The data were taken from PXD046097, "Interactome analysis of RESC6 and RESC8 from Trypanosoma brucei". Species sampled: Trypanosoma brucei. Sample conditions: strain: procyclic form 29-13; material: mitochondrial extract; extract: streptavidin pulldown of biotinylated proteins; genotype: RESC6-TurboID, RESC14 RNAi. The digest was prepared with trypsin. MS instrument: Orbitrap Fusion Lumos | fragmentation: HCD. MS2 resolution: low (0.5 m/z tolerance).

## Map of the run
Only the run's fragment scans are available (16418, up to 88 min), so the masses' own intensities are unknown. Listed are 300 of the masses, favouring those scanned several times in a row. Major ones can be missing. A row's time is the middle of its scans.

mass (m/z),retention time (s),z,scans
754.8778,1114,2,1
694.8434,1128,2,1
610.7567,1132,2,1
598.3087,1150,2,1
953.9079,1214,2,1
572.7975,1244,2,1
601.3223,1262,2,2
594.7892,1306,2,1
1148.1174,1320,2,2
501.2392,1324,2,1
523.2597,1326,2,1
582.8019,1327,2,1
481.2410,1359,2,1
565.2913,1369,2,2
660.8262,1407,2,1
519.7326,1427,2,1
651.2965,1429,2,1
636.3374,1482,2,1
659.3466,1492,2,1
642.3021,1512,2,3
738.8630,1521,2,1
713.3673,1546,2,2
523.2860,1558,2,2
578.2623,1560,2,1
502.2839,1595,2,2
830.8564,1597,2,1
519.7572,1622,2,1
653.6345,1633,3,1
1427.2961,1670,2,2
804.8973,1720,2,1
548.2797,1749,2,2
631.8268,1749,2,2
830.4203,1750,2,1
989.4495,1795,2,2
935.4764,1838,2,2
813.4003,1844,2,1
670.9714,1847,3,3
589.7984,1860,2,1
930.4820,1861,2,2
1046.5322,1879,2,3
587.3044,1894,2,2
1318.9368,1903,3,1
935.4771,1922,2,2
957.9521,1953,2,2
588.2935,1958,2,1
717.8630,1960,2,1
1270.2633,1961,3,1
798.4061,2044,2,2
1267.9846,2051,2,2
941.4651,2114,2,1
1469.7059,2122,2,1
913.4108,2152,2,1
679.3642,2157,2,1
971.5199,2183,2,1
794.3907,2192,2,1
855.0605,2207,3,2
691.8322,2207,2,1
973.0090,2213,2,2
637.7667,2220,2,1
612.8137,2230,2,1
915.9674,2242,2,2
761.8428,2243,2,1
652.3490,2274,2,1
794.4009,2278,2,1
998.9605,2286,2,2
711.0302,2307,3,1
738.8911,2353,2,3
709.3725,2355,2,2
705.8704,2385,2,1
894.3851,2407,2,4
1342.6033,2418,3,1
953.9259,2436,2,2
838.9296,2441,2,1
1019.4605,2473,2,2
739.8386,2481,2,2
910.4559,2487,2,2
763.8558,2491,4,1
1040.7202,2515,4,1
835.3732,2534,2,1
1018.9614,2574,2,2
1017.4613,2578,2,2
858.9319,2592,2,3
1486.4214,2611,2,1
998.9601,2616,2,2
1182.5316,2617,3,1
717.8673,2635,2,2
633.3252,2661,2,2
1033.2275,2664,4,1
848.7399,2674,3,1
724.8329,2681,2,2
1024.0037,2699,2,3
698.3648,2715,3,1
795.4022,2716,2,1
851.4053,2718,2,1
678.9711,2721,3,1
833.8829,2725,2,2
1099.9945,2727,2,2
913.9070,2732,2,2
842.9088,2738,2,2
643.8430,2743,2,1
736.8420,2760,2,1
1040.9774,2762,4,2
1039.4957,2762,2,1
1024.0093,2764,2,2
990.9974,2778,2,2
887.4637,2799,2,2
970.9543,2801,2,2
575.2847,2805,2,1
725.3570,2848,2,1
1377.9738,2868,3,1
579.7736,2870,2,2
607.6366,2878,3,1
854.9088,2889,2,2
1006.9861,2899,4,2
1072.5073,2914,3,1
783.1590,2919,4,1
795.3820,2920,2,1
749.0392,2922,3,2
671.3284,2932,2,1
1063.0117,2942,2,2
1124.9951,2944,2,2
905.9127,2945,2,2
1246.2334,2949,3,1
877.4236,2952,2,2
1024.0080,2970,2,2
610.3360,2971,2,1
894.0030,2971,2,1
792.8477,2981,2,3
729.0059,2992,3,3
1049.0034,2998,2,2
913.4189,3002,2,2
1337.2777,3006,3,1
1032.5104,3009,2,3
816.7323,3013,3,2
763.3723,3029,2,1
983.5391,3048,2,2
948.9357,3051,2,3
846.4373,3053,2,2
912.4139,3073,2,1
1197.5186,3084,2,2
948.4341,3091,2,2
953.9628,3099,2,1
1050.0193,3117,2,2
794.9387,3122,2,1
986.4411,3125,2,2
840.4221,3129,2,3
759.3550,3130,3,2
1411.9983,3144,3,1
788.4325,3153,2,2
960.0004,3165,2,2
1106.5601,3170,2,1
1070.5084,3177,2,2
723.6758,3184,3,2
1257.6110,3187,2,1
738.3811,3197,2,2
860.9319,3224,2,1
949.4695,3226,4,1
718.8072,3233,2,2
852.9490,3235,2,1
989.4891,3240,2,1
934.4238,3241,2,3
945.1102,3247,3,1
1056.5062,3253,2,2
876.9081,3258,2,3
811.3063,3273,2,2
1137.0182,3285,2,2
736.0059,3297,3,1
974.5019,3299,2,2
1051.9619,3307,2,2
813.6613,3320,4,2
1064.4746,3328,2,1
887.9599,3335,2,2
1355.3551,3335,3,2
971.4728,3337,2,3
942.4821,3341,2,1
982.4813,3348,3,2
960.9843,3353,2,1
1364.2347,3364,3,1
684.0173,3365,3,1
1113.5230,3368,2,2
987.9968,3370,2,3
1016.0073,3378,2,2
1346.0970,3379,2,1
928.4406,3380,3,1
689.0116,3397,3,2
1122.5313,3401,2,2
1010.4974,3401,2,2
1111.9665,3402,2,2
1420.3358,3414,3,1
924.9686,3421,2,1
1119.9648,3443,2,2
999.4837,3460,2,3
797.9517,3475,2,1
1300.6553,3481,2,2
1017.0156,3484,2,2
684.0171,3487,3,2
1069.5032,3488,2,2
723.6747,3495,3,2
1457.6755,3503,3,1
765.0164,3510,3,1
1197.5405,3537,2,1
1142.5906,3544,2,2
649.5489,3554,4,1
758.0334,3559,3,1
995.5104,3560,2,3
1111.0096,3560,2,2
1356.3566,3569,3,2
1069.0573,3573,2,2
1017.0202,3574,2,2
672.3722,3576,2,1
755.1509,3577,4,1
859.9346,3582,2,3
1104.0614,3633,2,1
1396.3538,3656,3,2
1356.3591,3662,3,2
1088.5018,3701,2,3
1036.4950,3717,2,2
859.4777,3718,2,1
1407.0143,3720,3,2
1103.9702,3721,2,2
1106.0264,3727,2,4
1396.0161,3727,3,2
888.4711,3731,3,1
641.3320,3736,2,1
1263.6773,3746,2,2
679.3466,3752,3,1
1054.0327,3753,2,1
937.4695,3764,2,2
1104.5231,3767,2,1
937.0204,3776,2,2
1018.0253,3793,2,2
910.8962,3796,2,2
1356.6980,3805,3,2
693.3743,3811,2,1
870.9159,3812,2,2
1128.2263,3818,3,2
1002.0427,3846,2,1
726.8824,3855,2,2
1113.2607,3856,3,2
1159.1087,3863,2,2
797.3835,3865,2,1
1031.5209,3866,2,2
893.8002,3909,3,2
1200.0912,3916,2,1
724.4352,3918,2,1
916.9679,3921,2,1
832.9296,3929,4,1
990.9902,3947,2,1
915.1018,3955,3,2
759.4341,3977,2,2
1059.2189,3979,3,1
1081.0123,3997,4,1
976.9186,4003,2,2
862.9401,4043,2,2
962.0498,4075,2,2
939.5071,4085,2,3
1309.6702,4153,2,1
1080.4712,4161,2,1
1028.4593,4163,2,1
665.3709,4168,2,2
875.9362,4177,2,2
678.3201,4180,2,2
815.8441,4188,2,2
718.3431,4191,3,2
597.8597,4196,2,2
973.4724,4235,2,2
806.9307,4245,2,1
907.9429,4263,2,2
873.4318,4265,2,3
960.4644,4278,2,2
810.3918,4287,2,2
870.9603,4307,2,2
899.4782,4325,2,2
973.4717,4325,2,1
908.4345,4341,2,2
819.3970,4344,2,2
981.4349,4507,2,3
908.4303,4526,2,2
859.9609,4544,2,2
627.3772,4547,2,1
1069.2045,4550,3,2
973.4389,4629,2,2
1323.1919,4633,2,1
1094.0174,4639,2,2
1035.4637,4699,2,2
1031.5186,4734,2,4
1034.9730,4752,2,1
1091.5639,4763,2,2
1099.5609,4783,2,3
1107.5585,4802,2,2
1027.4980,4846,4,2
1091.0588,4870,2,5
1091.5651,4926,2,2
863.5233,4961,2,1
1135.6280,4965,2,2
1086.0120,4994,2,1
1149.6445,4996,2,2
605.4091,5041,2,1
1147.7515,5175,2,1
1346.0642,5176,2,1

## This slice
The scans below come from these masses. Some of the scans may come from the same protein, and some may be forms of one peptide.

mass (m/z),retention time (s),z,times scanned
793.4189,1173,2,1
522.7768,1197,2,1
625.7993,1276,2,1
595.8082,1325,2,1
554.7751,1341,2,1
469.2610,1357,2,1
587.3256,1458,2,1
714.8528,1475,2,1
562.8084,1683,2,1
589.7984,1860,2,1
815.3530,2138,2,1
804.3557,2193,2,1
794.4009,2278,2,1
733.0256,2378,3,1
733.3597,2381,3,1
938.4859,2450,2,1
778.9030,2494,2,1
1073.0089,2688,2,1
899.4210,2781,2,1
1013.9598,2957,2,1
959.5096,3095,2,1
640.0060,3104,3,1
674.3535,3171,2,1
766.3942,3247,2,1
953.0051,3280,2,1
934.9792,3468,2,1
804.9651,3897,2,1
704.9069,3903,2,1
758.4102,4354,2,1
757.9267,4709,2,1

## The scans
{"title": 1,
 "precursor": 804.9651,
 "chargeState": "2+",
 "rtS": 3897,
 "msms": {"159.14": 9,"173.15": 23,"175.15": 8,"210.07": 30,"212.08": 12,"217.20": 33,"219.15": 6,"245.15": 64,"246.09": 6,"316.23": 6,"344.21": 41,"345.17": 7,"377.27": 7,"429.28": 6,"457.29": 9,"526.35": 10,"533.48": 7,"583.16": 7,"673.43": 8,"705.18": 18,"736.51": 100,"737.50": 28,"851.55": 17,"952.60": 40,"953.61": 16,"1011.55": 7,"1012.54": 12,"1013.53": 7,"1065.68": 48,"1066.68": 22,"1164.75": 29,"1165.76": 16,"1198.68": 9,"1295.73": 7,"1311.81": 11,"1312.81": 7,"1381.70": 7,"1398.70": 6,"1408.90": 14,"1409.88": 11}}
Fragment annotation:
  175.15 y1+ +R
  736.51 y6+
  851.55 y7+ +D
  952.60 y8+ +T
  1065.68 y9+ +L
  533.48 y9++
  1164.75 y10+ +V
  583.16 y10++
  1311.81 y11+ +F
  1408.90 y12+ +P
  705.18 y12++
  173.15 a2+
  526.35 y4+ or b5-H2O+
  737.50 y6+ isotope
  953.61 y8+ isotope
  1066.68 y9+ isotope
  1165.76 y10+ isotope
  1312.81 y11+ isotope
  1409.88 y12+ isotope
Shortlist: {"SIPFVLTDPLHITR": 0.99}
Source protein: Uncharacterized protein (Tb07.5F10.840, Q57UM3)

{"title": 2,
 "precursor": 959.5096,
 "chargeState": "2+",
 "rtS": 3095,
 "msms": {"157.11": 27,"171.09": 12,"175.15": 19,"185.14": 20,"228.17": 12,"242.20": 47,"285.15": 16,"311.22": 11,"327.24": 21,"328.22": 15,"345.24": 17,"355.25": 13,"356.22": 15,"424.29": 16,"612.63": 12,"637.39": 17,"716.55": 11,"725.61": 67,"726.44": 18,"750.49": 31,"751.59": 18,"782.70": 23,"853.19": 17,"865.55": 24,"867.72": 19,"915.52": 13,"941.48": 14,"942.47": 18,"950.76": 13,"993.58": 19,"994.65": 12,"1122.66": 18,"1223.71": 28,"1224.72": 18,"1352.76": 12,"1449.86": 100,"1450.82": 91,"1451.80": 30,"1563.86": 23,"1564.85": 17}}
Fragment annotation:
  175.15 y1+ +R
  345.24 y3+ +AV
  637.39 y5+ +YE
  750.49 y6+ +I
  865.55 y7+ +D
  993.58 y8+ +K
  1122.66 y9+ +E
  1223.71 y10+ +T
  612.63 y10++
  1352.76 y11+ +E
  1449.86 y12+ +P
  725.61 y12++
  1563.86 y13+ +N
  782.70 y13++
  867.72 y15++ +GL
  185.14 b2+ +AI
  242.20 b3+ +G
  355.25 b4+ +L
  716.55 y12-H2O++
  157.11 a2+ or y1-H2O+
  327.24 y3-H2O+ or a4+
  950.76 parent-H2O++
  751.59 y6+ isotope
  994.65 y8+ isotope
  1224.72 y10+ isotope
  1450.82 y12+ isotope
  1564.85 y13+ isotope
Shortlist: {"AIGLNPETEKDIYEAVR": 0.99}
Source protein: phosphoenolpyruvate carboxykinase (ATP) (28H13.455, Q586V2)

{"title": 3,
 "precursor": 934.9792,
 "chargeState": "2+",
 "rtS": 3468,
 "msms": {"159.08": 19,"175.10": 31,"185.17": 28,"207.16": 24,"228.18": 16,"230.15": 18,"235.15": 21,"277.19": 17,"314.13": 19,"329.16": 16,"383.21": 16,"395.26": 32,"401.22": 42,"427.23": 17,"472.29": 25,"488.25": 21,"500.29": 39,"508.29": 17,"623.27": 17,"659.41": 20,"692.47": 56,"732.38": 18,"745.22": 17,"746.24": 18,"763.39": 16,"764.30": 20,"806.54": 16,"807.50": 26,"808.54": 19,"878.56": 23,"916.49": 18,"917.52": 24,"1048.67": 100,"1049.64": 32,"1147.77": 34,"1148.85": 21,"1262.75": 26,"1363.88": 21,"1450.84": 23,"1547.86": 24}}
Fragment annotation:
  175.10 y1+ +R
  395.26 y3+ +YG
  508.29 y4+ +I
  692.47 y6+ +AL
  807.50 y7+ +D
  878.56 y8+ +A
  1048.67 y10+ +IG
  1147.77 y11+ +V
  1262.75 y12+ +D
  1363.88 y13+ +T
  1450.84 y14+ +S
  1547.86 y15+ +P
  235.15 b2+ +AY
  917.52 y9-H2O+
  401.22 b4-H2O+
  488.25 b5-H2O+
  916.49 b9-H2O+
  207.16 a2+
  1049.64 y10+ isotope
  1148.85 y11+ isotope
Shortlist: {"AYSPSTDVIGADALIYGR": 0.99}
Source protein: Gamma-butyrobetaine hydroxylase-like N-terminal domain-containing protein (Tb10.70.7530, Q38CH2)

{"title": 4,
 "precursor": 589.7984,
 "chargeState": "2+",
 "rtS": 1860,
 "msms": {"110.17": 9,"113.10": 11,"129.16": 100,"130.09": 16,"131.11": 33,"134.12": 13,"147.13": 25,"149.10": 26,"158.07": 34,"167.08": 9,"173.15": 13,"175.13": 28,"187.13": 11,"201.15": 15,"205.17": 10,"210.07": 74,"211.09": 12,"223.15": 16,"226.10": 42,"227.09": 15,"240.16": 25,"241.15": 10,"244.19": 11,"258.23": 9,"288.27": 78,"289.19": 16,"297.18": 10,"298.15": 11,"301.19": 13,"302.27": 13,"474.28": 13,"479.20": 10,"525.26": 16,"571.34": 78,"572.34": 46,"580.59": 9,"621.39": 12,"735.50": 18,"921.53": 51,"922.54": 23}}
Fragment annotation:
  175.13 y1+ +R
  288.27 y2+ +L
  474.28 y4+ +AD
  621.39 y5+ +F
  735.50 y6+ +N
  921.53 y8+ +GE
  525.26 y9++ +K
  258.23 b2+ +EK
  240.16 b2-H2O+
  297.18 b3-H2O+
  298.15 b3-NH3+
  922.54 y8+ isotope
Shortlist: {"EKGENFADLR": 0.99}
Source protein: Methyltransferase (Tb11.02.2710, Q385R2)

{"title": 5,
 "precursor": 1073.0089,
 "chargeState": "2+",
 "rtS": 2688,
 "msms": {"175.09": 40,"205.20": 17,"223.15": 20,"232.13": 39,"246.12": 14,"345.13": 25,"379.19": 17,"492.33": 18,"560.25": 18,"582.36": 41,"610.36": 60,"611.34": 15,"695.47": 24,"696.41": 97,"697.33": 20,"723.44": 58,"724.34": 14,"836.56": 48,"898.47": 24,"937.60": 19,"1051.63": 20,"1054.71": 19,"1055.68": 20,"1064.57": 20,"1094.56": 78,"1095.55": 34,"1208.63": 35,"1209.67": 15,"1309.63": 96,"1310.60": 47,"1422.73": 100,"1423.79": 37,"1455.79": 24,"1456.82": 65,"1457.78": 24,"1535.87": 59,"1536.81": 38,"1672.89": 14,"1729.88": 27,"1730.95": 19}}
Fragment annotation:
  175.09 y1+ +R
  582.36 y4+ +EYD
  696.41 y6+ +GG
  898.47 y8+ +SD
  1094.56 y10+ +PV
  1208.63 y11+ +N
  1309.63 y12+ +T
  1422.73 y13+ +I
  1535.87 y14+ +L
  1672.89 y15+ +H
  1729.88 y16+ +G
  232.13 b2+ +C[Carbamidomethyl]A
  345.13 b3+ +I
  610.36 b6+ +AGH
  723.44 b7+ +L
  836.56 b8+ +I
  937.60 b9+ +T
  1051.63 b10+ +N
  695.47 a7+
  611.34 b6+ isotope
  697.33 y6+ isotope
  724.34 b7+ isotope
  1095.55 y10+ isotope
  1209.67 y11+ isotope
  1310.60 y12+ isotope
  1423.79 y13+ isotope
  1536.81 y14+ isotope
  1730.95 y16+ isotope
Shortlist: {"C[Carbamidomethyl]AIAGHLITNPVSDGGEYDR": 0.99}
Source protein: Uncharacterized protein (Tb07.5F10.840, Q57UM3)

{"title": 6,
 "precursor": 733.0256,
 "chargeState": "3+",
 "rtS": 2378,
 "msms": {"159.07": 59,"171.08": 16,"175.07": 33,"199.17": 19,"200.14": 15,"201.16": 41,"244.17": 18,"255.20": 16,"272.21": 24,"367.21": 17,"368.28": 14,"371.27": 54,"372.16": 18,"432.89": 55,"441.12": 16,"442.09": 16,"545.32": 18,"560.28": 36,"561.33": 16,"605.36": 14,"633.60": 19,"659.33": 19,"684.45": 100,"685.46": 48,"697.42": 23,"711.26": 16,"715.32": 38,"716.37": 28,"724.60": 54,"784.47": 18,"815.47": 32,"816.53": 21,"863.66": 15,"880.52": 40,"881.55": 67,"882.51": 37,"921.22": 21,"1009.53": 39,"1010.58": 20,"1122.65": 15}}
Fragment annotation:
  175.07 y1+ +R
  272.21 y2+ +P
  371.27 y3+ +V
  684.45 y6+ +PTD
  815.47 y7+ +M
  1009.53 y9+ +GH
  1122.65 y10+ +I
  863.66 y17++
  921.22 y18++ +D
  255.20 y2-NH3+
  201.16 a2+
  372.16 y3+ isotope
  685.46 y6+ isotope
  816.53 y7+ isotope
  1010.58 y9+ isotope
Shortlist: {"DLKDGATSTGEIGHMPTDVPR": 0.90}
Source protein: Methyltransferase (Tb11.02.2710, Q385R2)

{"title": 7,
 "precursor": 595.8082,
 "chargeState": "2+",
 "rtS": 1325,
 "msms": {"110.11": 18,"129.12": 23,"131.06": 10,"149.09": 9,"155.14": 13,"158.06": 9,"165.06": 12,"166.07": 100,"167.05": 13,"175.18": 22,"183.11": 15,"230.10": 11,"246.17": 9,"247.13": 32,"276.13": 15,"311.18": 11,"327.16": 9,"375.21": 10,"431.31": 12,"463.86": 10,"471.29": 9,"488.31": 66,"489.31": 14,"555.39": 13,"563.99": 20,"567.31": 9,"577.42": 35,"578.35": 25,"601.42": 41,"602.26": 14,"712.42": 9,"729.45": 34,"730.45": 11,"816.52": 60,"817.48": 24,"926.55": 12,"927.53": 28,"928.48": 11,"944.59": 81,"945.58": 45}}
Fragment annotation:
  175.18 y1+ +R
  246.17 y2+ +A
  431.31 y4+ +AN
  488.31 y5+ +G
  601.42 y6+ +L
  729.45 y7+ +Q
  816.52 y8+ +S
  944.59 y9+ +Q
  247.13 b2+ +VM[Oxidation]
  375.21 b3+ +Q
  158.06 y1-NH3+
  471.29 y5-NH3+
  712.42 y7-NH3+
  926.55 y9-H2O+
  927.53 b9-H2O+ or y9-NH3+
  489.31 y5+ isotope
  602.26 y6+ isotope
  730.45 y7+ isotope
  817.48 y8+ isotope
Shortlist: {"VM[Oxidation]QSQLGANAR": 0.90}
Source protein: Uncharacterized protein (Tb07.5F10.840, Q57UM3)

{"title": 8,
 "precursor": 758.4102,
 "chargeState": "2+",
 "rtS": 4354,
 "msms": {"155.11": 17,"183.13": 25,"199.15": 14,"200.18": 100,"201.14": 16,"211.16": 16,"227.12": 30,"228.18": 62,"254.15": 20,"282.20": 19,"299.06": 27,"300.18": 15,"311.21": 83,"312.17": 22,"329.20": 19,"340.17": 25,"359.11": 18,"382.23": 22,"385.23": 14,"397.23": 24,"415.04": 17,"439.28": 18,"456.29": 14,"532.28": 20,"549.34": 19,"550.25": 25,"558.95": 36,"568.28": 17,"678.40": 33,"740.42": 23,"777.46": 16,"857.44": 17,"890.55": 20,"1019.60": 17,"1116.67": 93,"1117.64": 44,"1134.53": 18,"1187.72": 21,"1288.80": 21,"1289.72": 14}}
Fragment annotation:
  549.34 y4+
  678.40 y5+ +E
  777.46 y6+ +V
  890.55 y7+ +L
  1019.60 y8+ +E
  1116.67 y9+ +P
  558.95 y9++
  1187.72 y10+ +A
  1288.80 y11+ +T
  228.18 b2+ +NL
  329.20 b3+ +T
  532.28 y4-NH3+
  211.16 b2-NH3+
  311.21 b3-H2O+
  382.23 b4-H2O+
  200.18 a2+
  1117.64 y9+ isotope
  1289.72 y11+ isotope
Shortlist: {"NLTAPELVEW[Dioxidation]ALK": 0.85}
Source protein: phosphoenolpyruvate carboxykinase (ATP) (28H13.455, Q586V2)

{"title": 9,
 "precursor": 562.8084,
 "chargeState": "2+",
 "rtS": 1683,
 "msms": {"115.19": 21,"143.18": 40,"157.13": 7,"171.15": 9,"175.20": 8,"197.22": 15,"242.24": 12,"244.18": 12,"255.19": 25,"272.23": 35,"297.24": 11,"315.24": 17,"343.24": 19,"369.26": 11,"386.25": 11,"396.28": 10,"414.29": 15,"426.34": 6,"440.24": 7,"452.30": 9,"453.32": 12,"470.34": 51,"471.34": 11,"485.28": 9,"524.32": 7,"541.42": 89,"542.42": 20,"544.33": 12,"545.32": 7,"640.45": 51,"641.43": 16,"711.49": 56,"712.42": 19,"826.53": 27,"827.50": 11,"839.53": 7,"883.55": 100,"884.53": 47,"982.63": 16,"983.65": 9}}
Fragment annotation:
  175.20 y1+ +R
  272.23 y2+ +P
  470.34 y4+ +PT
  541.42 y5+ +A
  640.45 y6+ +V
  711.49 y7+ +A
  826.53 y8+ +D
  883.55 y9+ +G
  982.63 y10+ +V
  143.18 b2+ +AA
  242.24 b3+ +V
  414.29 b5+ +GD
  485.28 b6+ +A
  157.13 y1-H2O+
  255.19 y2-NH3+
  452.30 y4-H2O+
  453.32 y4-NH3+
  524.32 y5-NH3+
  396.28 b5-H2O+
  115.19 a2+
  386.25 a5+
  471.34 y4+ isotope
  542.42 y5+ isotope
  641.43 y6+ isotope
  712.42 y7+ isotope
  827.50 y8+ isotope
  884.53 y9+ isotope
  983.65 y10+ isotope
Shortlist: {"AAVGDAVAPTPR": 0.99}
Source protein: Uncharacterized protein (Tb07.5F10.840, Q57UM3)

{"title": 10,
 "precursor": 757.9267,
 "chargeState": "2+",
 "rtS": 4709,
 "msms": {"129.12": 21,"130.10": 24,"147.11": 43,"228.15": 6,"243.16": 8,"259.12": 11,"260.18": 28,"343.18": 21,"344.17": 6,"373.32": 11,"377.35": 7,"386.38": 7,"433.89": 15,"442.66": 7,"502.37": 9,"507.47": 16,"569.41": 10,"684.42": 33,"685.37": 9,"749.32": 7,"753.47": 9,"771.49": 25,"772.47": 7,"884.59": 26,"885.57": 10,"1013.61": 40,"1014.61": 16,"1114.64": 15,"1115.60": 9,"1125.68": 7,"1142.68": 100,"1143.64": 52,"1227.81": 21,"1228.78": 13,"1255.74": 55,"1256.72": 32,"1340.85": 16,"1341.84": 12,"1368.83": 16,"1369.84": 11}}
Fragment annotation:
  147.11 y1+ +K
  260.18 y2+ +I
  373.32 y3+ +L
  502.37 y4+ +E
  228.15 b2+ +RA
  343.18 b3+ +D
  569.41 b5+ +LL
  684.42 b6+ +D
  771.49 b7+ +S
  386.38 b7++
  884.59 b8+ +L
  1013.61 b9+ +E
  507.47 b9++
  1142.68 b10+ +E
  1255.74 b11+ +L
  1368.83 b12+ +I
  130.10 y1-NH3+
  243.16 y2-NH3+
  753.47 b7-H2O+
  377.35 b7-H2O++
  1125.68 b10-NH3+
  1114.64 a10+
  129.12 a1+ or y1-H2O+
  1340.85 y12-H2O+ or a12+
  685.37 b6+ isotope
  772.47 b7+ isotope
  885.57 b8+ isotope
  1014.61 b9+ isotope
  1143.64 b10+ isotope
  1256.72 b11+ isotope
  1369.84 b12+ isotope
Shortlist: {"RADLLDSLEELIK": 0.99}
Source protein: Uncharacterized protein (Tb07.5F10.840, Q57UM3)

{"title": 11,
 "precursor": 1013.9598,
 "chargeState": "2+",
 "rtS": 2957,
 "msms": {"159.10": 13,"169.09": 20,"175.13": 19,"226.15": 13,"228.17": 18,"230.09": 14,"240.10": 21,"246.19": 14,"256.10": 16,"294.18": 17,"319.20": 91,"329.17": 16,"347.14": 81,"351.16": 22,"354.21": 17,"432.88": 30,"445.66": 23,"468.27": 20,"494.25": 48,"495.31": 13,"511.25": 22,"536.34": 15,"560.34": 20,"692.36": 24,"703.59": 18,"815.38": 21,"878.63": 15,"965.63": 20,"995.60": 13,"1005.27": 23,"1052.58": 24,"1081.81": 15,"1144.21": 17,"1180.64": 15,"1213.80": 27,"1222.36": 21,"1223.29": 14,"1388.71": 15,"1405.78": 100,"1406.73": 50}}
Fragment annotation:
  294.18 y2+ +FK
  536.34 y4+ +NQ
  692.36 y6+ +GV
  878.63 y8+ +GE
  965.63 y9+ +S
  1052.58 y10+ +S
  1180.64 y11+ +Q
  1405.78 y13+ +PQ
  703.59 y13++
  347.14 b2+ +C[Carbamidomethyl]W
  494.25 b3+ +F
  1388.71 y13-NH3+
  329.17 b2-H2O+
  319.20 a2+
  1005.27 parent-H2O++
  159.10 immonium W
  495.31 b3+ isotope
  1406.73 y13+ isotope
Shortlist: {"C[Carbamidomethyl]WFQPQQSSGEGVNQFK": 0.99}
Source protein: Uncharacterized protein (Tb07.5F10.840, Q57UM3)

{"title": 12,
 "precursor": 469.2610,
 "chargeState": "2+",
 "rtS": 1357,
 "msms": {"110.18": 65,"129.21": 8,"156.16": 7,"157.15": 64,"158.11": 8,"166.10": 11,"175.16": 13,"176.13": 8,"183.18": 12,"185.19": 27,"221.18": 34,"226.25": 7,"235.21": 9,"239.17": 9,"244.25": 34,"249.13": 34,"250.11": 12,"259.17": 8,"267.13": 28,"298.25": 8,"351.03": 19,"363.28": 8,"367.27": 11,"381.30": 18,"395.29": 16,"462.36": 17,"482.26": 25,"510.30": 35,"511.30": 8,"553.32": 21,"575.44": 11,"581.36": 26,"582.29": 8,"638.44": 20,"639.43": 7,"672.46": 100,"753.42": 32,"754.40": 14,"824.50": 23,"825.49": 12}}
Fragment annotation:
  244.25 y2+ +PK
  381.30 y3+ +H
  581.36 y5+ +SL
  638.44 y6+ +G
  753.42 y7+ +D
  824.50 y8+ +A
  185.19 b2+ +LA
  129.21 y1-H2O+
  226.25 y2-H2O+
  363.28 y3-H2O+
  157.15 a2+
  110.18 immonium H
  582.29 y5+ isotope
  639.43 y6+ isotope
  754.40 y7+ isotope
  825.49 y8+ isotope
Shortlist: {"LADGSLHPK": 0.99}
Source protein: Uncharacterized protein (Tb07.5F10.840, Q57UM3)

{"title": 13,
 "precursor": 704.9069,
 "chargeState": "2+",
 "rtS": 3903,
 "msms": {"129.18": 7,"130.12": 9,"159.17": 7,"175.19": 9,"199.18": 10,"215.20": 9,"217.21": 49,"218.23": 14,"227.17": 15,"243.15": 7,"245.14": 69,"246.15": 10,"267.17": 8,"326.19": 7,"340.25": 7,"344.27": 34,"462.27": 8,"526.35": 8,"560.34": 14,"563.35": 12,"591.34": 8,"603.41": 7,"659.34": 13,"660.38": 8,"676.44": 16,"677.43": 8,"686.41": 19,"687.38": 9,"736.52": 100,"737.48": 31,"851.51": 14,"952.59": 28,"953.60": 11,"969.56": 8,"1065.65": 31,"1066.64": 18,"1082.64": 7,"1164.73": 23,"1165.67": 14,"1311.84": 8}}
Against scan 1, this peptide measures about 200.12 Da lighter. Shared peaks include that scan's y1+, y6+, y7+, y8+, y9+, y10+ and y11+.
Fragment annotation:
  175.19 y1+ +R
  526.35 y4+ +HIT
  736.52 y6+ +PL
  851.51 y7+ +D
  952.59 y8+ +T
  1065.65 y9+ +L
  1164.73 y10+ +V
  1311.84 y11+ +F
  245.14 b2+ +PF
  344.27 b3+ +V
  227.17 b2-H2O+
  326.19 b3-H2O+
  217.21 a2+
  737.48 y6+ isotope
  953.60 y8+ isotope
  1066.64 y9+ isotope
  1165.67 y10+ isotope
Shortlist: {"PFVLTDPLHITR": 0.99}
Source protein: Uncharacterized protein (Tb07.5F10.840, Q57UM3)

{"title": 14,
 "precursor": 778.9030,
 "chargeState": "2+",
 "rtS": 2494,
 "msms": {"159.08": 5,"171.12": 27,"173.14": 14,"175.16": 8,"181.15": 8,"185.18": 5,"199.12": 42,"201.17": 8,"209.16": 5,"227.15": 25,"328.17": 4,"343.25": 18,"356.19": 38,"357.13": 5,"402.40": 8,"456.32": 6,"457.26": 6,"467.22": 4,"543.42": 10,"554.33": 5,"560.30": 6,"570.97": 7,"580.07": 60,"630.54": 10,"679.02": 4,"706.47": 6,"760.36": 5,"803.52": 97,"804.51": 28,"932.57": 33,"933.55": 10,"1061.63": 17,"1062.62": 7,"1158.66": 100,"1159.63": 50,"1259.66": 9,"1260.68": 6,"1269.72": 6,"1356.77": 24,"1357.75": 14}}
Fragment annotation:
  175.16 y1+ +R
  343.25 y3+ +PA
  456.32 y4+ +L
  543.42 y5+ +S
  706.47 y6+ +Y
  803.52 y7+ +P
  402.40 y7++
  932.57 y8+ +E
  1061.63 y9+ +E
  1158.66 y10+ +P
  580.07 y10++
  1259.66 y11+ +T
  630.54 y11++
  1356.77 y12+ +P
  679.02 y12++
  201.17 b2+ +VT
  570.97 y10-H2O++
  173.14 a2+
  804.51 y7+ isotope
  933.55 y8+ isotope
  1062.62 y9+ isotope
  1159.63 y10+ isotope
  1260.68 y11+ isotope
  1357.75 y12+ isotope
Shortlist: {"VTPTPEEPYSLPAR": 0.99}
Source protein: Uncharacterized protein (Tb07.5F10.840, Q57UM3)

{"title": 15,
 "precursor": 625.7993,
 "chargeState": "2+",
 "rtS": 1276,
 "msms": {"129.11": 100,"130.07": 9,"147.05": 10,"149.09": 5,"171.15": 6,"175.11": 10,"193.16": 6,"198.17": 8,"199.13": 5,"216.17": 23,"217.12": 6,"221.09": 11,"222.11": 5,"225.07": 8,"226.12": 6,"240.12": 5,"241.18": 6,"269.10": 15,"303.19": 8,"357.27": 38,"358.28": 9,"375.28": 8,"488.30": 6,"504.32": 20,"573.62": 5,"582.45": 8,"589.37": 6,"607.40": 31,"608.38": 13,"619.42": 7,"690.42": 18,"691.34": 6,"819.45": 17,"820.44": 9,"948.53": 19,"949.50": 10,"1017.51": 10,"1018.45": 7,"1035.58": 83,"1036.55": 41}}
Fragment annotation:
  175.11 y1+ +R
  375.28 y3+ +LS
  504.32 y4+ +E
  619.42 y5+ +D
  690.42 y6+ +A
  819.45 y7+ +E
  948.53 y8+ +E
  1035.58 y9+ +S
  582.45 y10++ +K
  216.17 b2+ +SK
  303.19 b3+ +S
  357.27 y3-H2O+
  1017.51 y9-H2O+
  198.17 b2-H2O+
  691.34 y6+ isotope
  820.44 y7+ isotope
  949.50 y8+ isotope
  1036.55 y9+ isotope
Shortlist: {"SKSEEADELSR": 0.99}
Source protein: SET domain-containing protein (Tb10.70.3640, Q38BM6)

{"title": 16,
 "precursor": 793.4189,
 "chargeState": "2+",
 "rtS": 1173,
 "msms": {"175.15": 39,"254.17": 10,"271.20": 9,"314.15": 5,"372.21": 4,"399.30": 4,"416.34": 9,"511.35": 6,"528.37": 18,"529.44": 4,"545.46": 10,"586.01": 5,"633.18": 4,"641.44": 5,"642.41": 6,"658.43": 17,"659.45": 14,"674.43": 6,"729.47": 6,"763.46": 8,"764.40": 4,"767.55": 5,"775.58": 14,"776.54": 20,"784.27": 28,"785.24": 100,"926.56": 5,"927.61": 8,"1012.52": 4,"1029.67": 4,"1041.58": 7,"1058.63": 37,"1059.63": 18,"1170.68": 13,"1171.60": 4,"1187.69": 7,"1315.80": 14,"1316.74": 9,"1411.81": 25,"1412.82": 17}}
Fragment annotation:
  175.15 y1+ +R
  674.43 y5+
  1058.63 y8+ +QQQ
  528.37 b5+
  1411.81 b12+
  1041.58 y8-NH3+
  511.35 b5-NH3+
  767.55 b7-NH3+
  529.44 b5+ isotope
  1059.63 y8+ isotope
  1412.82 b12+ isotope
Shortlist: {"MDPALQQQIRTER": 0.40, "RNILNDM[Oxidation]APQ[Deamidated]QLR": 0.10}

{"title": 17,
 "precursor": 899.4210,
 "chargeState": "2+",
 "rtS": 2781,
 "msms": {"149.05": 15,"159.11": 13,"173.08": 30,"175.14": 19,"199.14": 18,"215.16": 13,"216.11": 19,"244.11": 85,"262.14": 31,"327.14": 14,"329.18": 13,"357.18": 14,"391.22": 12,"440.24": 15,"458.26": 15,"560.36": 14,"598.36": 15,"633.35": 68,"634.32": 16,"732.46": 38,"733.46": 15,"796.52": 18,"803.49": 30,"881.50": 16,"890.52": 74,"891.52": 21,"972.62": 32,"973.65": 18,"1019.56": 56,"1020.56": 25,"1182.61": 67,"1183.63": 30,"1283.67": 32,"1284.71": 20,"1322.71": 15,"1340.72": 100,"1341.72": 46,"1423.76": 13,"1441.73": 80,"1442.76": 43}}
Fragment annotation: no assignments
Shortlist: none found

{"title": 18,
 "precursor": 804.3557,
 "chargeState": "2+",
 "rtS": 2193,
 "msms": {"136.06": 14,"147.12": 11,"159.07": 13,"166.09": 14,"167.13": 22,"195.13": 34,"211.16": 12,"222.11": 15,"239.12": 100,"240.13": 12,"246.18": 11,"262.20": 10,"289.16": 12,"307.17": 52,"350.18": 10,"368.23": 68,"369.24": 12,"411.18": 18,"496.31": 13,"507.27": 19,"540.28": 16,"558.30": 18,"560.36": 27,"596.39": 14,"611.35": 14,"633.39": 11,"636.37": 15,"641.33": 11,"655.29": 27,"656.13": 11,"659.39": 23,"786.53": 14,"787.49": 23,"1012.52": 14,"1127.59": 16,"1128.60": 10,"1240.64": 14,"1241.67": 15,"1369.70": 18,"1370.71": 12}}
Fragment annotation:
  147.12 y1+ +K
  307.17 y2+ +C[Carbamidomethyl]
  507.27 y4+ +SI
  636.37 y5+ +E
  1012.52 y8+ +FND
  1127.59 y9+ +D
  1240.64 y10+ +I
  1369.70 y11+ +E
  239.12 b2+ +TH
  368.23 b3+ +E
  596.39 b5+ +ID
  289.16 y2-H2O+
  222.11 b2-NH3+
  350.18 b3-H2O+
  211.16 a2+
  369.24 b3+ isotope
  1128.60 y9+ isotope
  1370.71 y11+ isotope
Shortlist: {"THEIDFNDESIC[Carbamidomethyl]K": 0.99}
Source protein: phosphoenolpyruvate carboxykinase (ATP) (28H13.455, Q586V2)

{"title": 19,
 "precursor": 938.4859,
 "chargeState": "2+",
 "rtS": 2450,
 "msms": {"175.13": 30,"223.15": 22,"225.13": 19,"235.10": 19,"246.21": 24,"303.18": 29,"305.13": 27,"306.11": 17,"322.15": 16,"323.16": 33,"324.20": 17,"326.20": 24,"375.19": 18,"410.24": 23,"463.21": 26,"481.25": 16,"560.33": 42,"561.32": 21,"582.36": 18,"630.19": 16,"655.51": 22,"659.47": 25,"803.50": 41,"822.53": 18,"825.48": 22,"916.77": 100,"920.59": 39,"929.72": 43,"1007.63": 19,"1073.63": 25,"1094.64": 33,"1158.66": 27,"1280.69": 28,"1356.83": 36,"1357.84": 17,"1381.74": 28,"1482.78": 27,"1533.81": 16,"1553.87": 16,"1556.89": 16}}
Compared with scan 14, this peptide measures about 319.17 Da heavier. Recurring here: scan 14's y1+, y7+, y10+ and y12+.
Fragment annotation:
  175.13 y1+ +R
  246.21 y2+ +A
  803.50 y7+
  1158.66 y10+ +PEE
  1356.83 y12+ +PT
  1556.89 y14+ +VT
  1073.63 b9+
  1533.81 b13+
  326.20 y3-NH3+
  303.18 b2-NH3+
  929.72 parent-H2O++
  1357.84 y12+ isotope
Shortlist: {"YRVTPTPEEPYSLPAR": 0.99}
Source protein: Uncharacterized protein (Tb07.5F10.840, Q57UM3)

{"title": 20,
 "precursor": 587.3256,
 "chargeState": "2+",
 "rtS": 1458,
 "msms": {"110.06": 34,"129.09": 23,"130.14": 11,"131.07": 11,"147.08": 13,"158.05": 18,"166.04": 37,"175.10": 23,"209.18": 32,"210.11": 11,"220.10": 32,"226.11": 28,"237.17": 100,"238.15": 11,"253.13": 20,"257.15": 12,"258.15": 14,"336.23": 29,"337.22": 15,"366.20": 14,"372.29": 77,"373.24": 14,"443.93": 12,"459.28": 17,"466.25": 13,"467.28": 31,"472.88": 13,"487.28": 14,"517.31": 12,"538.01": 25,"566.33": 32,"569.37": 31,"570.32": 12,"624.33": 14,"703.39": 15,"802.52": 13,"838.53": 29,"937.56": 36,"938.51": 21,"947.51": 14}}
Fragment annotation:
  147.08 y1+ +K
  372.29 y3+ +PQ
  487.28 y4+ +D
  624.33 y5+ +H
  838.53 y7+ +TL
  937.56 y8+ +V
  538.01 y9++ +H
  237.17 b2+ +VH
  336.23 b3+ +V
  802.52 b7+
  129.09 y1-H2O+
  257.15 y2-H2O+
  258.15 y2-NH3+
  209.18 a2+
  110.06 immonium H
  373.24 y3+ isotope
  938.51 y8+ isotope
Shortlist: {"VHVTLHDPQK": 0.99}
Source protein: SET domain-containing protein (Tb10.70.3640, Q38BM6)

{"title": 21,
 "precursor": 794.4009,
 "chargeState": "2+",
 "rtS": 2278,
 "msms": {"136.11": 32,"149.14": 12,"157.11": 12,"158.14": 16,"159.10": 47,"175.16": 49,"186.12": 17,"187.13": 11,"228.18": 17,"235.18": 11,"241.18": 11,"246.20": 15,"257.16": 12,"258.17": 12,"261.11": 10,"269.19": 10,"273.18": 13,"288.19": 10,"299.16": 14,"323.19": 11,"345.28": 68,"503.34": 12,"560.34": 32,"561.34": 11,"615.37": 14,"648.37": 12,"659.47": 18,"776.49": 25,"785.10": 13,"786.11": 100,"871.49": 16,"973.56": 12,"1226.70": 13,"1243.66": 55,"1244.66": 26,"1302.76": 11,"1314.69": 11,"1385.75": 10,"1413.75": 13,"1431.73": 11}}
Fragment annotation:
  175.16 y1+ +R
  345.28 y3+ +AV
  973.56 y8+
  1302.76 y11+ +ISE
  1431.73 y12+ +E
  615.37 b5+
  871.49 b7+ +QQ
  1243.66 b10+ +WAD
  1314.69 b11+ +A
  1413.75 b12+ +V
  157.11 y1-H2O+
  158.14 y1-NH3+
  257.16 y2-NH3+
  269.19 b2-NH3+
  1385.75 a12+
  159.10 immonium W
  1244.66 b10+ isotope
Shortlist: {"REISEQQWADAVR": 0.99}
Source protein: Methyltransferase (Tb11.02.2710, Q385R2)

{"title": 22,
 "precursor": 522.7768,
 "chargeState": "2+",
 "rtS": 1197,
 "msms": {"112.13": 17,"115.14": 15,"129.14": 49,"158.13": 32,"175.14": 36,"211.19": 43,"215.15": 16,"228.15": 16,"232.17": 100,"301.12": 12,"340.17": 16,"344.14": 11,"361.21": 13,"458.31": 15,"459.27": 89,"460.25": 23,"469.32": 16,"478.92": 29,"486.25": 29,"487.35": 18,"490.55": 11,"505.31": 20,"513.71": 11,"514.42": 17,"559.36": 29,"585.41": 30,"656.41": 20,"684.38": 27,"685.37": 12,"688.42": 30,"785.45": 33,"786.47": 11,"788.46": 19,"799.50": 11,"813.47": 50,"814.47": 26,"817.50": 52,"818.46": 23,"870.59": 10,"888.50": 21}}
Fragment annotation:
  175.14 y1+ +R
  232.17 y2+ +G
  361.21 y3+ +E
  460.25 y4+ +V
  559.36 y5+ +V
  688.42 y6+ +E
  817.50 y7+ +E
  228.15 b2+ +AR
  486.25 b4+ +EE
  585.41 b5+ +V
  684.38 b6+ +V
  813.47 b7+ +E
  870.59 b8+ +G
  158.13 y1-NH3+
  215.15 y2-NH3+
  211.19 b2-NH3+
  340.17 b3-NH3+
  469.32 b4-NH3+
  458.31 a4+
  656.41 a6+
  513.71 parent-H2O++
  685.37 b6+ isotope
  814.47 b7+ isotope
  818.46 y7+ isotope
Shortlist: {"AREEVVEGR": 0.99}
Source protein: Retrotransposon hot spot (RHS) protein, putative (3B10.180, Q584M8)

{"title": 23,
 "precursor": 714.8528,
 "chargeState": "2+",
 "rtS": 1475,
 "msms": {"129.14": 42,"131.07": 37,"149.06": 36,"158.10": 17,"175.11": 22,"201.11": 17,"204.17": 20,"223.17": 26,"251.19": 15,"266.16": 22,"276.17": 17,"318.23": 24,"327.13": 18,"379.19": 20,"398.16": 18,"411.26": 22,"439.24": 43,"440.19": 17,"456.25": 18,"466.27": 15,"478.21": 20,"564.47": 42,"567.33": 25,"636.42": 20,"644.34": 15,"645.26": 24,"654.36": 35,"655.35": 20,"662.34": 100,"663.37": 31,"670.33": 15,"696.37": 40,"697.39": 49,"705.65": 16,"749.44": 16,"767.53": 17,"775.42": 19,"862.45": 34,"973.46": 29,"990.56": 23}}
Fragment annotation:
  204.17 y2+ +GK
  318.23 y3+ +N
  478.21 y4+ +C[Carbamidomethyl]
  662.34 y6+ +PS
  775.42 y7+ +L
  862.45 y8+ +S
  990.56 y9+ +Q
  564.47 y10++ +H
  439.24 b4+
  567.33 b5+ +Q
  654.36 b6+ +S
  767.53 b7+ +L
  129.14 y1-H2O+
  644.34 y6-H2O+
  645.26 y6-NH3+
  973.46 y9-NH3+
  636.42 b6-H2O+
  749.44 b7-H2O+
  411.26 a4+
  440.19 b4+ isotope
  655.35 b6+ isotope
  663.37 y6+ isotope
Shortlist: {"STLHQSLPSC[Carbamidomethyl]NGK": 0.99}
Source protein: SET domain-containing protein (Tb10.70.3640, Q38BM6)

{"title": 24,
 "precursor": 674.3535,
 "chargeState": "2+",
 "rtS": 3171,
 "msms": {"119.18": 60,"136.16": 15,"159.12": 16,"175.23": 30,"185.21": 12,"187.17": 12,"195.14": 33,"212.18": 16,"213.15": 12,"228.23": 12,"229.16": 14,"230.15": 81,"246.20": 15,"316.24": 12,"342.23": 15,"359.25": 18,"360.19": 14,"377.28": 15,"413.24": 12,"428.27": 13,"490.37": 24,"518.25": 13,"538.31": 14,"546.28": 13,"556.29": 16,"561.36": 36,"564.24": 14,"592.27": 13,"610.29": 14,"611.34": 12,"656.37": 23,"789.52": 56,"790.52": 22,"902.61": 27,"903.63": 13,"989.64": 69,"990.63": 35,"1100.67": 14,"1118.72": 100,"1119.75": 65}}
Fragment annotation:
  175.23 y1+ +R
  246.20 y2+ +A
  377.28 y3+ +M
  490.37 y4+ +L
  561.36 y5+ +A
  789.52 y7+ +DL
  902.61 y8+ +L
  989.64 y9+ +S
  1118.72 y10+ +E
  230.15 b2+ +TQ
  359.25 b3+ +E
  228.23 y2-H2O+
  229.16 y2-NH3+
  1100.67 y10-H2O+
  212.18 b2-H2O+
  342.23 b3-NH3+
  428.27 b4-H2O+
  656.37 b6-H2O+
  790.52 y7+ isotope
  903.63 y8+ isotope
  990.63 y9+ isotope
  1119.75 y10+ isotope
Shortlist: {"TQESLDLALMAR": 0.99}
Source protein: Uncharacterized protein (Tb07.5F10.840, Q57UM3)

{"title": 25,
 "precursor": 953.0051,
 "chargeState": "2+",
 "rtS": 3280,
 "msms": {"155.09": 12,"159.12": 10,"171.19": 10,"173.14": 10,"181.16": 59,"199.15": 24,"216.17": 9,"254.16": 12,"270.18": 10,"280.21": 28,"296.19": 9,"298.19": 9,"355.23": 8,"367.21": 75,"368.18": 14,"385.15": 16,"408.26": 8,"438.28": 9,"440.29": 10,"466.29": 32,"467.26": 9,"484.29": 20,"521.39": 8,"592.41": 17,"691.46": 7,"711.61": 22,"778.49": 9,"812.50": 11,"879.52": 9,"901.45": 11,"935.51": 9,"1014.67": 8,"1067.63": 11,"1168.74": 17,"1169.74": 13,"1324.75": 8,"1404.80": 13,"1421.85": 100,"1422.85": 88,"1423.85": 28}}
Fragment annotation:
  408.26 y3+ +NFK
  521.39 y4+ +L
  592.41 y5+ +A
  691.46 y6+ +V
  778.49 y7+ +S
  879.52 y8+ +T
  1067.63 y10+ +ST
  1168.74 y11+ +T
  1324.75 y13+ +GV
  1421.85 y14+ +P
  711.61 y14++
  385.15 b4+
  484.29 b5+ +V
  1404.80 y14-NH3+
  367.21 b4-H2O+
  466.29 b5-H2O+
  159.12 a2+
  368.18 b4-H2O+ isotope
  467.26 b5-H2O+ isotope
  1169.74 y11+ isotope
  1422.85 y14+ isotope
Shortlist: {"ADPTVPGVTSTTSVALNFK": 0.99}
Source protein: phosphoenolpyruvate carboxykinase (ATP) (28H13.455, Q586V2)

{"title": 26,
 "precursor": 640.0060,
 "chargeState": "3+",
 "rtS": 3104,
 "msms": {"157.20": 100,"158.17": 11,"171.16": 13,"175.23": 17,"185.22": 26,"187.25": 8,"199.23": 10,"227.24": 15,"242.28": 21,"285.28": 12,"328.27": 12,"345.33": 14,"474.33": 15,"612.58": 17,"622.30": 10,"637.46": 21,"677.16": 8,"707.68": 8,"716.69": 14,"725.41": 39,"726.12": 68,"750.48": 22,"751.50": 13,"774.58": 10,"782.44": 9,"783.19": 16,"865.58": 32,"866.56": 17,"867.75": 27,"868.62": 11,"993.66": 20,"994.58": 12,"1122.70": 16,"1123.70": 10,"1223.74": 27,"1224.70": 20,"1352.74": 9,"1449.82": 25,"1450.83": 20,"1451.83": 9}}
The same neutral mass as scan 2, at another charge and at about the same time. Recurring here: that scan's y9+, y10+, y10++, y11+, y12+, y12++, y13++ and y15++.
Fragment annotation:
  175.23 y1+ +R
  345.33 y3+ +AV
  474.33 y4+ +E
  637.46 y5+ +Y
  750.48 y6+ +I
  865.58 y7+ +D
  993.66 y8+ +K
  1122.70 y9+ +E
  1223.74 y10+ +T
  612.58 y10++
  1352.74 y11+ +E
  677.16 y11++
  1449.82 y12+ +P
  725.41 y12++
  782.44 y13++ +N
  867.75 y15++ +GL
  185.22 b2+ +AI
  242.28 b3+ +G
  328.27 y3-NH3+
  716.69 y12-H2O++
  157.20 a2+ or y1-H2O+
  751.50 y6+ isotope
  866.56 y7+ isotope
  994.58 y8+ isotope
  1123.70 y9+ isotope
  1224.70 y10+ isotope
  1450.83 y12+ isotope
Shortlist: {"AIGLNPETEKDIYEAVR": 0.99}
Source protein: phosphoenolpyruvate carboxykinase (ATP) (28H13.455, Q586V2)

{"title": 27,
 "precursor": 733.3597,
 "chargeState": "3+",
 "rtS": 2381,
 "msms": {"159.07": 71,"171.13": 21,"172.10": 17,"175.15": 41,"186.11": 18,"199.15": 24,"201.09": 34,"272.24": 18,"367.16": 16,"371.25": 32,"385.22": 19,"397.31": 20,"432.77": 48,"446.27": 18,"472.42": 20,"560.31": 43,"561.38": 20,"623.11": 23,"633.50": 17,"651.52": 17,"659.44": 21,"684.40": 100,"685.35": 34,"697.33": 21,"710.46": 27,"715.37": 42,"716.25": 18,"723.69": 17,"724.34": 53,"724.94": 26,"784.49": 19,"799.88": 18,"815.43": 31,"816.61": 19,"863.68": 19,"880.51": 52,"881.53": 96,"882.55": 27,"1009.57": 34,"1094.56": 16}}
Fragment annotation:
  175.15 y1+ +R
  272.24 y2+ +P
  371.25 y3+ +V
  186.11 y3++
  684.40 y6+ +PTD
  815.43 y7+ +M
  1009.57 y9+ +GH
  799.88 y15++
  863.68 y17++ +GA
  472.42 b4+
  201.09 a2+
  685.35 y6+ isotope
  816.61 y7+ isotope
Shortlist: {"DLKDGATSTGEIGHMPTDVPR isolated at M+1": 0.99}
Source protein: Methyltransferase (Tb11.02.2710, Q385R2)

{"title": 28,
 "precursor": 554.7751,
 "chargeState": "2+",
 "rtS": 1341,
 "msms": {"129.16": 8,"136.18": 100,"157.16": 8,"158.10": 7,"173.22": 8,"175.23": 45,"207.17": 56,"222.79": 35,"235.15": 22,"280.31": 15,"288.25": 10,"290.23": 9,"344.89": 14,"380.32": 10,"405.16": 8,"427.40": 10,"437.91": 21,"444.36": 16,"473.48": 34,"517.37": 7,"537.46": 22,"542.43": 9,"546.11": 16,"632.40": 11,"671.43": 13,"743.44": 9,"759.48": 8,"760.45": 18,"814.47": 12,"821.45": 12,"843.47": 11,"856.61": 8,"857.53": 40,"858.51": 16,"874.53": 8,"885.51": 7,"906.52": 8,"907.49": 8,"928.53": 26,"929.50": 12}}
Fragment annotation:
  175.23 y1+ +R
  288.25 y2+ +I
  444.36 y3+ +R
  280.31 y4++ +D
  344.89 y5++ +E
  874.53 y7+ +GE
  437.91 y7++
  473.48 y8++ +A
  235.15 b2+ +YA
  821.45 b7+
  157.16 y1-H2O+
  427.40 y3-NH3+
  542.43 y4-NH3+
  671.43 y5-NH3+
  856.61 y7-H2O+
  928.53 y8-NH3+
  207.17 a2+
  906.52 a8+
  546.11 parent-H2O++
  929.50 y8-NH3+ isotope
Shortlist: {"YAGEEDRIR": 0.99}
Source protein: Uncharacterized protein (Tb07.5F10.840, Q57UM3)

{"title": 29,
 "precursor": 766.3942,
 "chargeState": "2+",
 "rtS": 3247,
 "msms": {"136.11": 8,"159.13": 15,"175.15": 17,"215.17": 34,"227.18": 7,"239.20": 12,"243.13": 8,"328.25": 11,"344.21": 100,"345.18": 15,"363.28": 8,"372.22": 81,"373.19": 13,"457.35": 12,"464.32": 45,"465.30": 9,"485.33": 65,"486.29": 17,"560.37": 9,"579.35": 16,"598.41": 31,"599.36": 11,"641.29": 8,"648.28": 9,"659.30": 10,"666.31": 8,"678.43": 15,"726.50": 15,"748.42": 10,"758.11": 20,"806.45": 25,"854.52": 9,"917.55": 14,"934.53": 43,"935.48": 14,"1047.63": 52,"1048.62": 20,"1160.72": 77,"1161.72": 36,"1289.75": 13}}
Fragment annotation:
  175.15 y1+ +R
  485.33 y4+ +VPN
  598.41 y5+ +L
  726.50 y6+ +Q
  373.19 b3+ +M[Oxidation]QP
  806.45 b7+
  934.53 b8+ +Q
  1047.63 b9+ +L
  560.37 b5-NH3+
  486.29 y4+ isotope
  599.36 y5+ isotope
  935.48 b8+ isotope
  1048.62 b9+ isotope
Shortlist: {"M[Oxidation]QPFGQTQLVPNR": 0.55, "GVGRSRIGAGEGMER": 0.10}
Source protein: C3H1-type domain-containing protein (Tb10.389.1410, Q389B0), if the peptide is right

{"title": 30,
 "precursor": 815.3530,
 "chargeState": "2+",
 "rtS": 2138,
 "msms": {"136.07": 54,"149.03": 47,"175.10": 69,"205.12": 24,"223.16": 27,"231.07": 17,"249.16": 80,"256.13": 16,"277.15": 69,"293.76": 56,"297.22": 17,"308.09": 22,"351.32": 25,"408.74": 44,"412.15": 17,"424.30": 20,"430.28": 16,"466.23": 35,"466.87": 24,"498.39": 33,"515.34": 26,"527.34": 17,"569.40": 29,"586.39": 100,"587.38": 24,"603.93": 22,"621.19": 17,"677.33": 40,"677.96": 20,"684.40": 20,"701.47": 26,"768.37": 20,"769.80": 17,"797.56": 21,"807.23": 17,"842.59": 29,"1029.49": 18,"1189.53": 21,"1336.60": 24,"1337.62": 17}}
Fragment annotation:
  175.10 y1+ +R
  515.34 y4+ +PSR
  586.39 y5+ +A
  701.47 y6+ +D
  351.32 y6++
  408.74 y7++ +D
  466.23 y8++ +D
  603.93 y10++ +C[Carbamidomethyl]D
  677.33 y11++ +F
  277.15 b2+ +YL
  424.30 b3+ +F
  569.40 y5-NH3+
  684.40 y6-NH3+
  1029.49 y9-NH3+
  1189.53 y10-NH3+
  1336.60 y11-NH3+
  249.16 a2+
  587.38 y5+ isotope
  1337.62 y11-NH3+ isotope
Shortlist: {"YLFC[Carbamidomethyl]DDDDAPSRR": 0.99}
Source protein: Uncharacterized protein (Tb07.5F10.840, Q57UM3)

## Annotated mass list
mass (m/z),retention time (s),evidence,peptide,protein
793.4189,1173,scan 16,MDPALQQQIRTER (only a guess),-
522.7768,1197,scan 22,AREEVVEGR,3B10.180
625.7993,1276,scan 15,SKSEEADELSR,SET domain-containing protein (Q38BM6)
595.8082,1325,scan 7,VM[Oxidation]QSQLGANAR,Tb07.5F10.840
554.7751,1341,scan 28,YAGEEDRIR,Tb07.5F10.840
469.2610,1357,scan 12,LADGSLHPK,Tb07.5F10.840
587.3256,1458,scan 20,VHVTLHDPQK,SET domain-containing protein (Q38BM6)
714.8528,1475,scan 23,STLHQSLPSC[Carbamidomethyl]NGK,SET domain-containing protein (Q38BM6)
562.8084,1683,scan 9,AAVGDAVAPTPR,Tb07.5F10.840
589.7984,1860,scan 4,EKGENFADLR,Methyltransferase (Q385R2)
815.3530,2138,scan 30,YLFC[Carbamidomethyl]DDDDAPSRR,Tb07.5F10.840
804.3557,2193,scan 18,THEIDFNDESIC[Carbamidomethyl]K,28H13.455
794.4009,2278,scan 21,REISEQQWADAVR,Methyltransferase (Q385R2)
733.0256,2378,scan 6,DLKDGATSTGEIGHMPTDVPR,Methyltransferase (Q385R2)
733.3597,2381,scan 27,DLKDGATSTGEIGHMPTDVPR isolated at M+1,Methyltransferase (Q385R2)
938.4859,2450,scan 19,YRVTPTPEEPYSLPAR,Tb07.5F10.840
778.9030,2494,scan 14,VTPTPEEPYSLPAR,Tb07.5F10.840
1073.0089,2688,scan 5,C[Carbamidomethyl]AIAGHLITNPVSDGGEYDR,Tb07.5F10.840
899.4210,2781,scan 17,unlabelled,-
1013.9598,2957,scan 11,C[Carbamidomethyl]WFQPQQSSGEGVNQFK,Tb07.5F10.840
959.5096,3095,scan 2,AIGLNPETEKDIYEAVR,28H13.455
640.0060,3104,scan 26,AIGLNPETEKDIYEAVR,28H13.455
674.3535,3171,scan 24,TQESLDLALMAR,Tb07.5F10.840
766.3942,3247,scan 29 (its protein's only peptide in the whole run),M[Oxidation]QPFGQTQLVPNR (uncertain),"C3H1-type domain-containing protein (Q389B0), if the peptide is right (rests on one peptide)"
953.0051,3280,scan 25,ADPTVPGVTSTTSVALNFK,28H13.455
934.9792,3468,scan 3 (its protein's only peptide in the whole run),AYSPSTDVIGADALIYGR,Gamma-butyrobetaine hydroxylase-like N-terminal domain-containing protein (Q38CH2) (rests on one peptide)
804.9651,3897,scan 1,SIPFVLTDPLHITR,Tb07.5F10.840
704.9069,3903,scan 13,PFVLTDPLHITR,Tb07.5F10.840
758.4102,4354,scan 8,NLTAPELVEW[Dioxidation]ALK,28H13.455
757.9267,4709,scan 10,RADLLDSLEELIK,Tb07.5F10.840

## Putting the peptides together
- Scans 1, 5, 7, 9, 10, 11, 12, 13, 14, 19, 24, 28 and 30: 13 peptides of Uncharacterized protein (Tb07.5F10.840, Q57UM3). These scans cover residues 120-135, 231-242, 294-310, 400-412, 462-472, 665-673, 889-901, 1087-1095, 1147-1160, 1272-1283 and 1419-1438 of its 1452 residues.
- Scans 2, 8, 18, 25 and 26: 4 peptides of phosphoenolpyruvate carboxykinase (ATP) (28H13.455, Q586V2). These scans cover residues 8-20, 151-169, 262-278 and 292-304 of its 525 residues.
- Scans 4, 6, 21 and 27: 3 peptides of Methyltransferase (Tb11.02.2710, Q385R2). These scans cover residues 201-210, 733-753 and 985-997 of its 1041 residues.
- Scans 15, 20 and 23: 3 peptides of SET domain-containing protein (Tb10.70.3640, Q38BM6). These scans cover residues 77-97 and 263-275 of its 672 residues.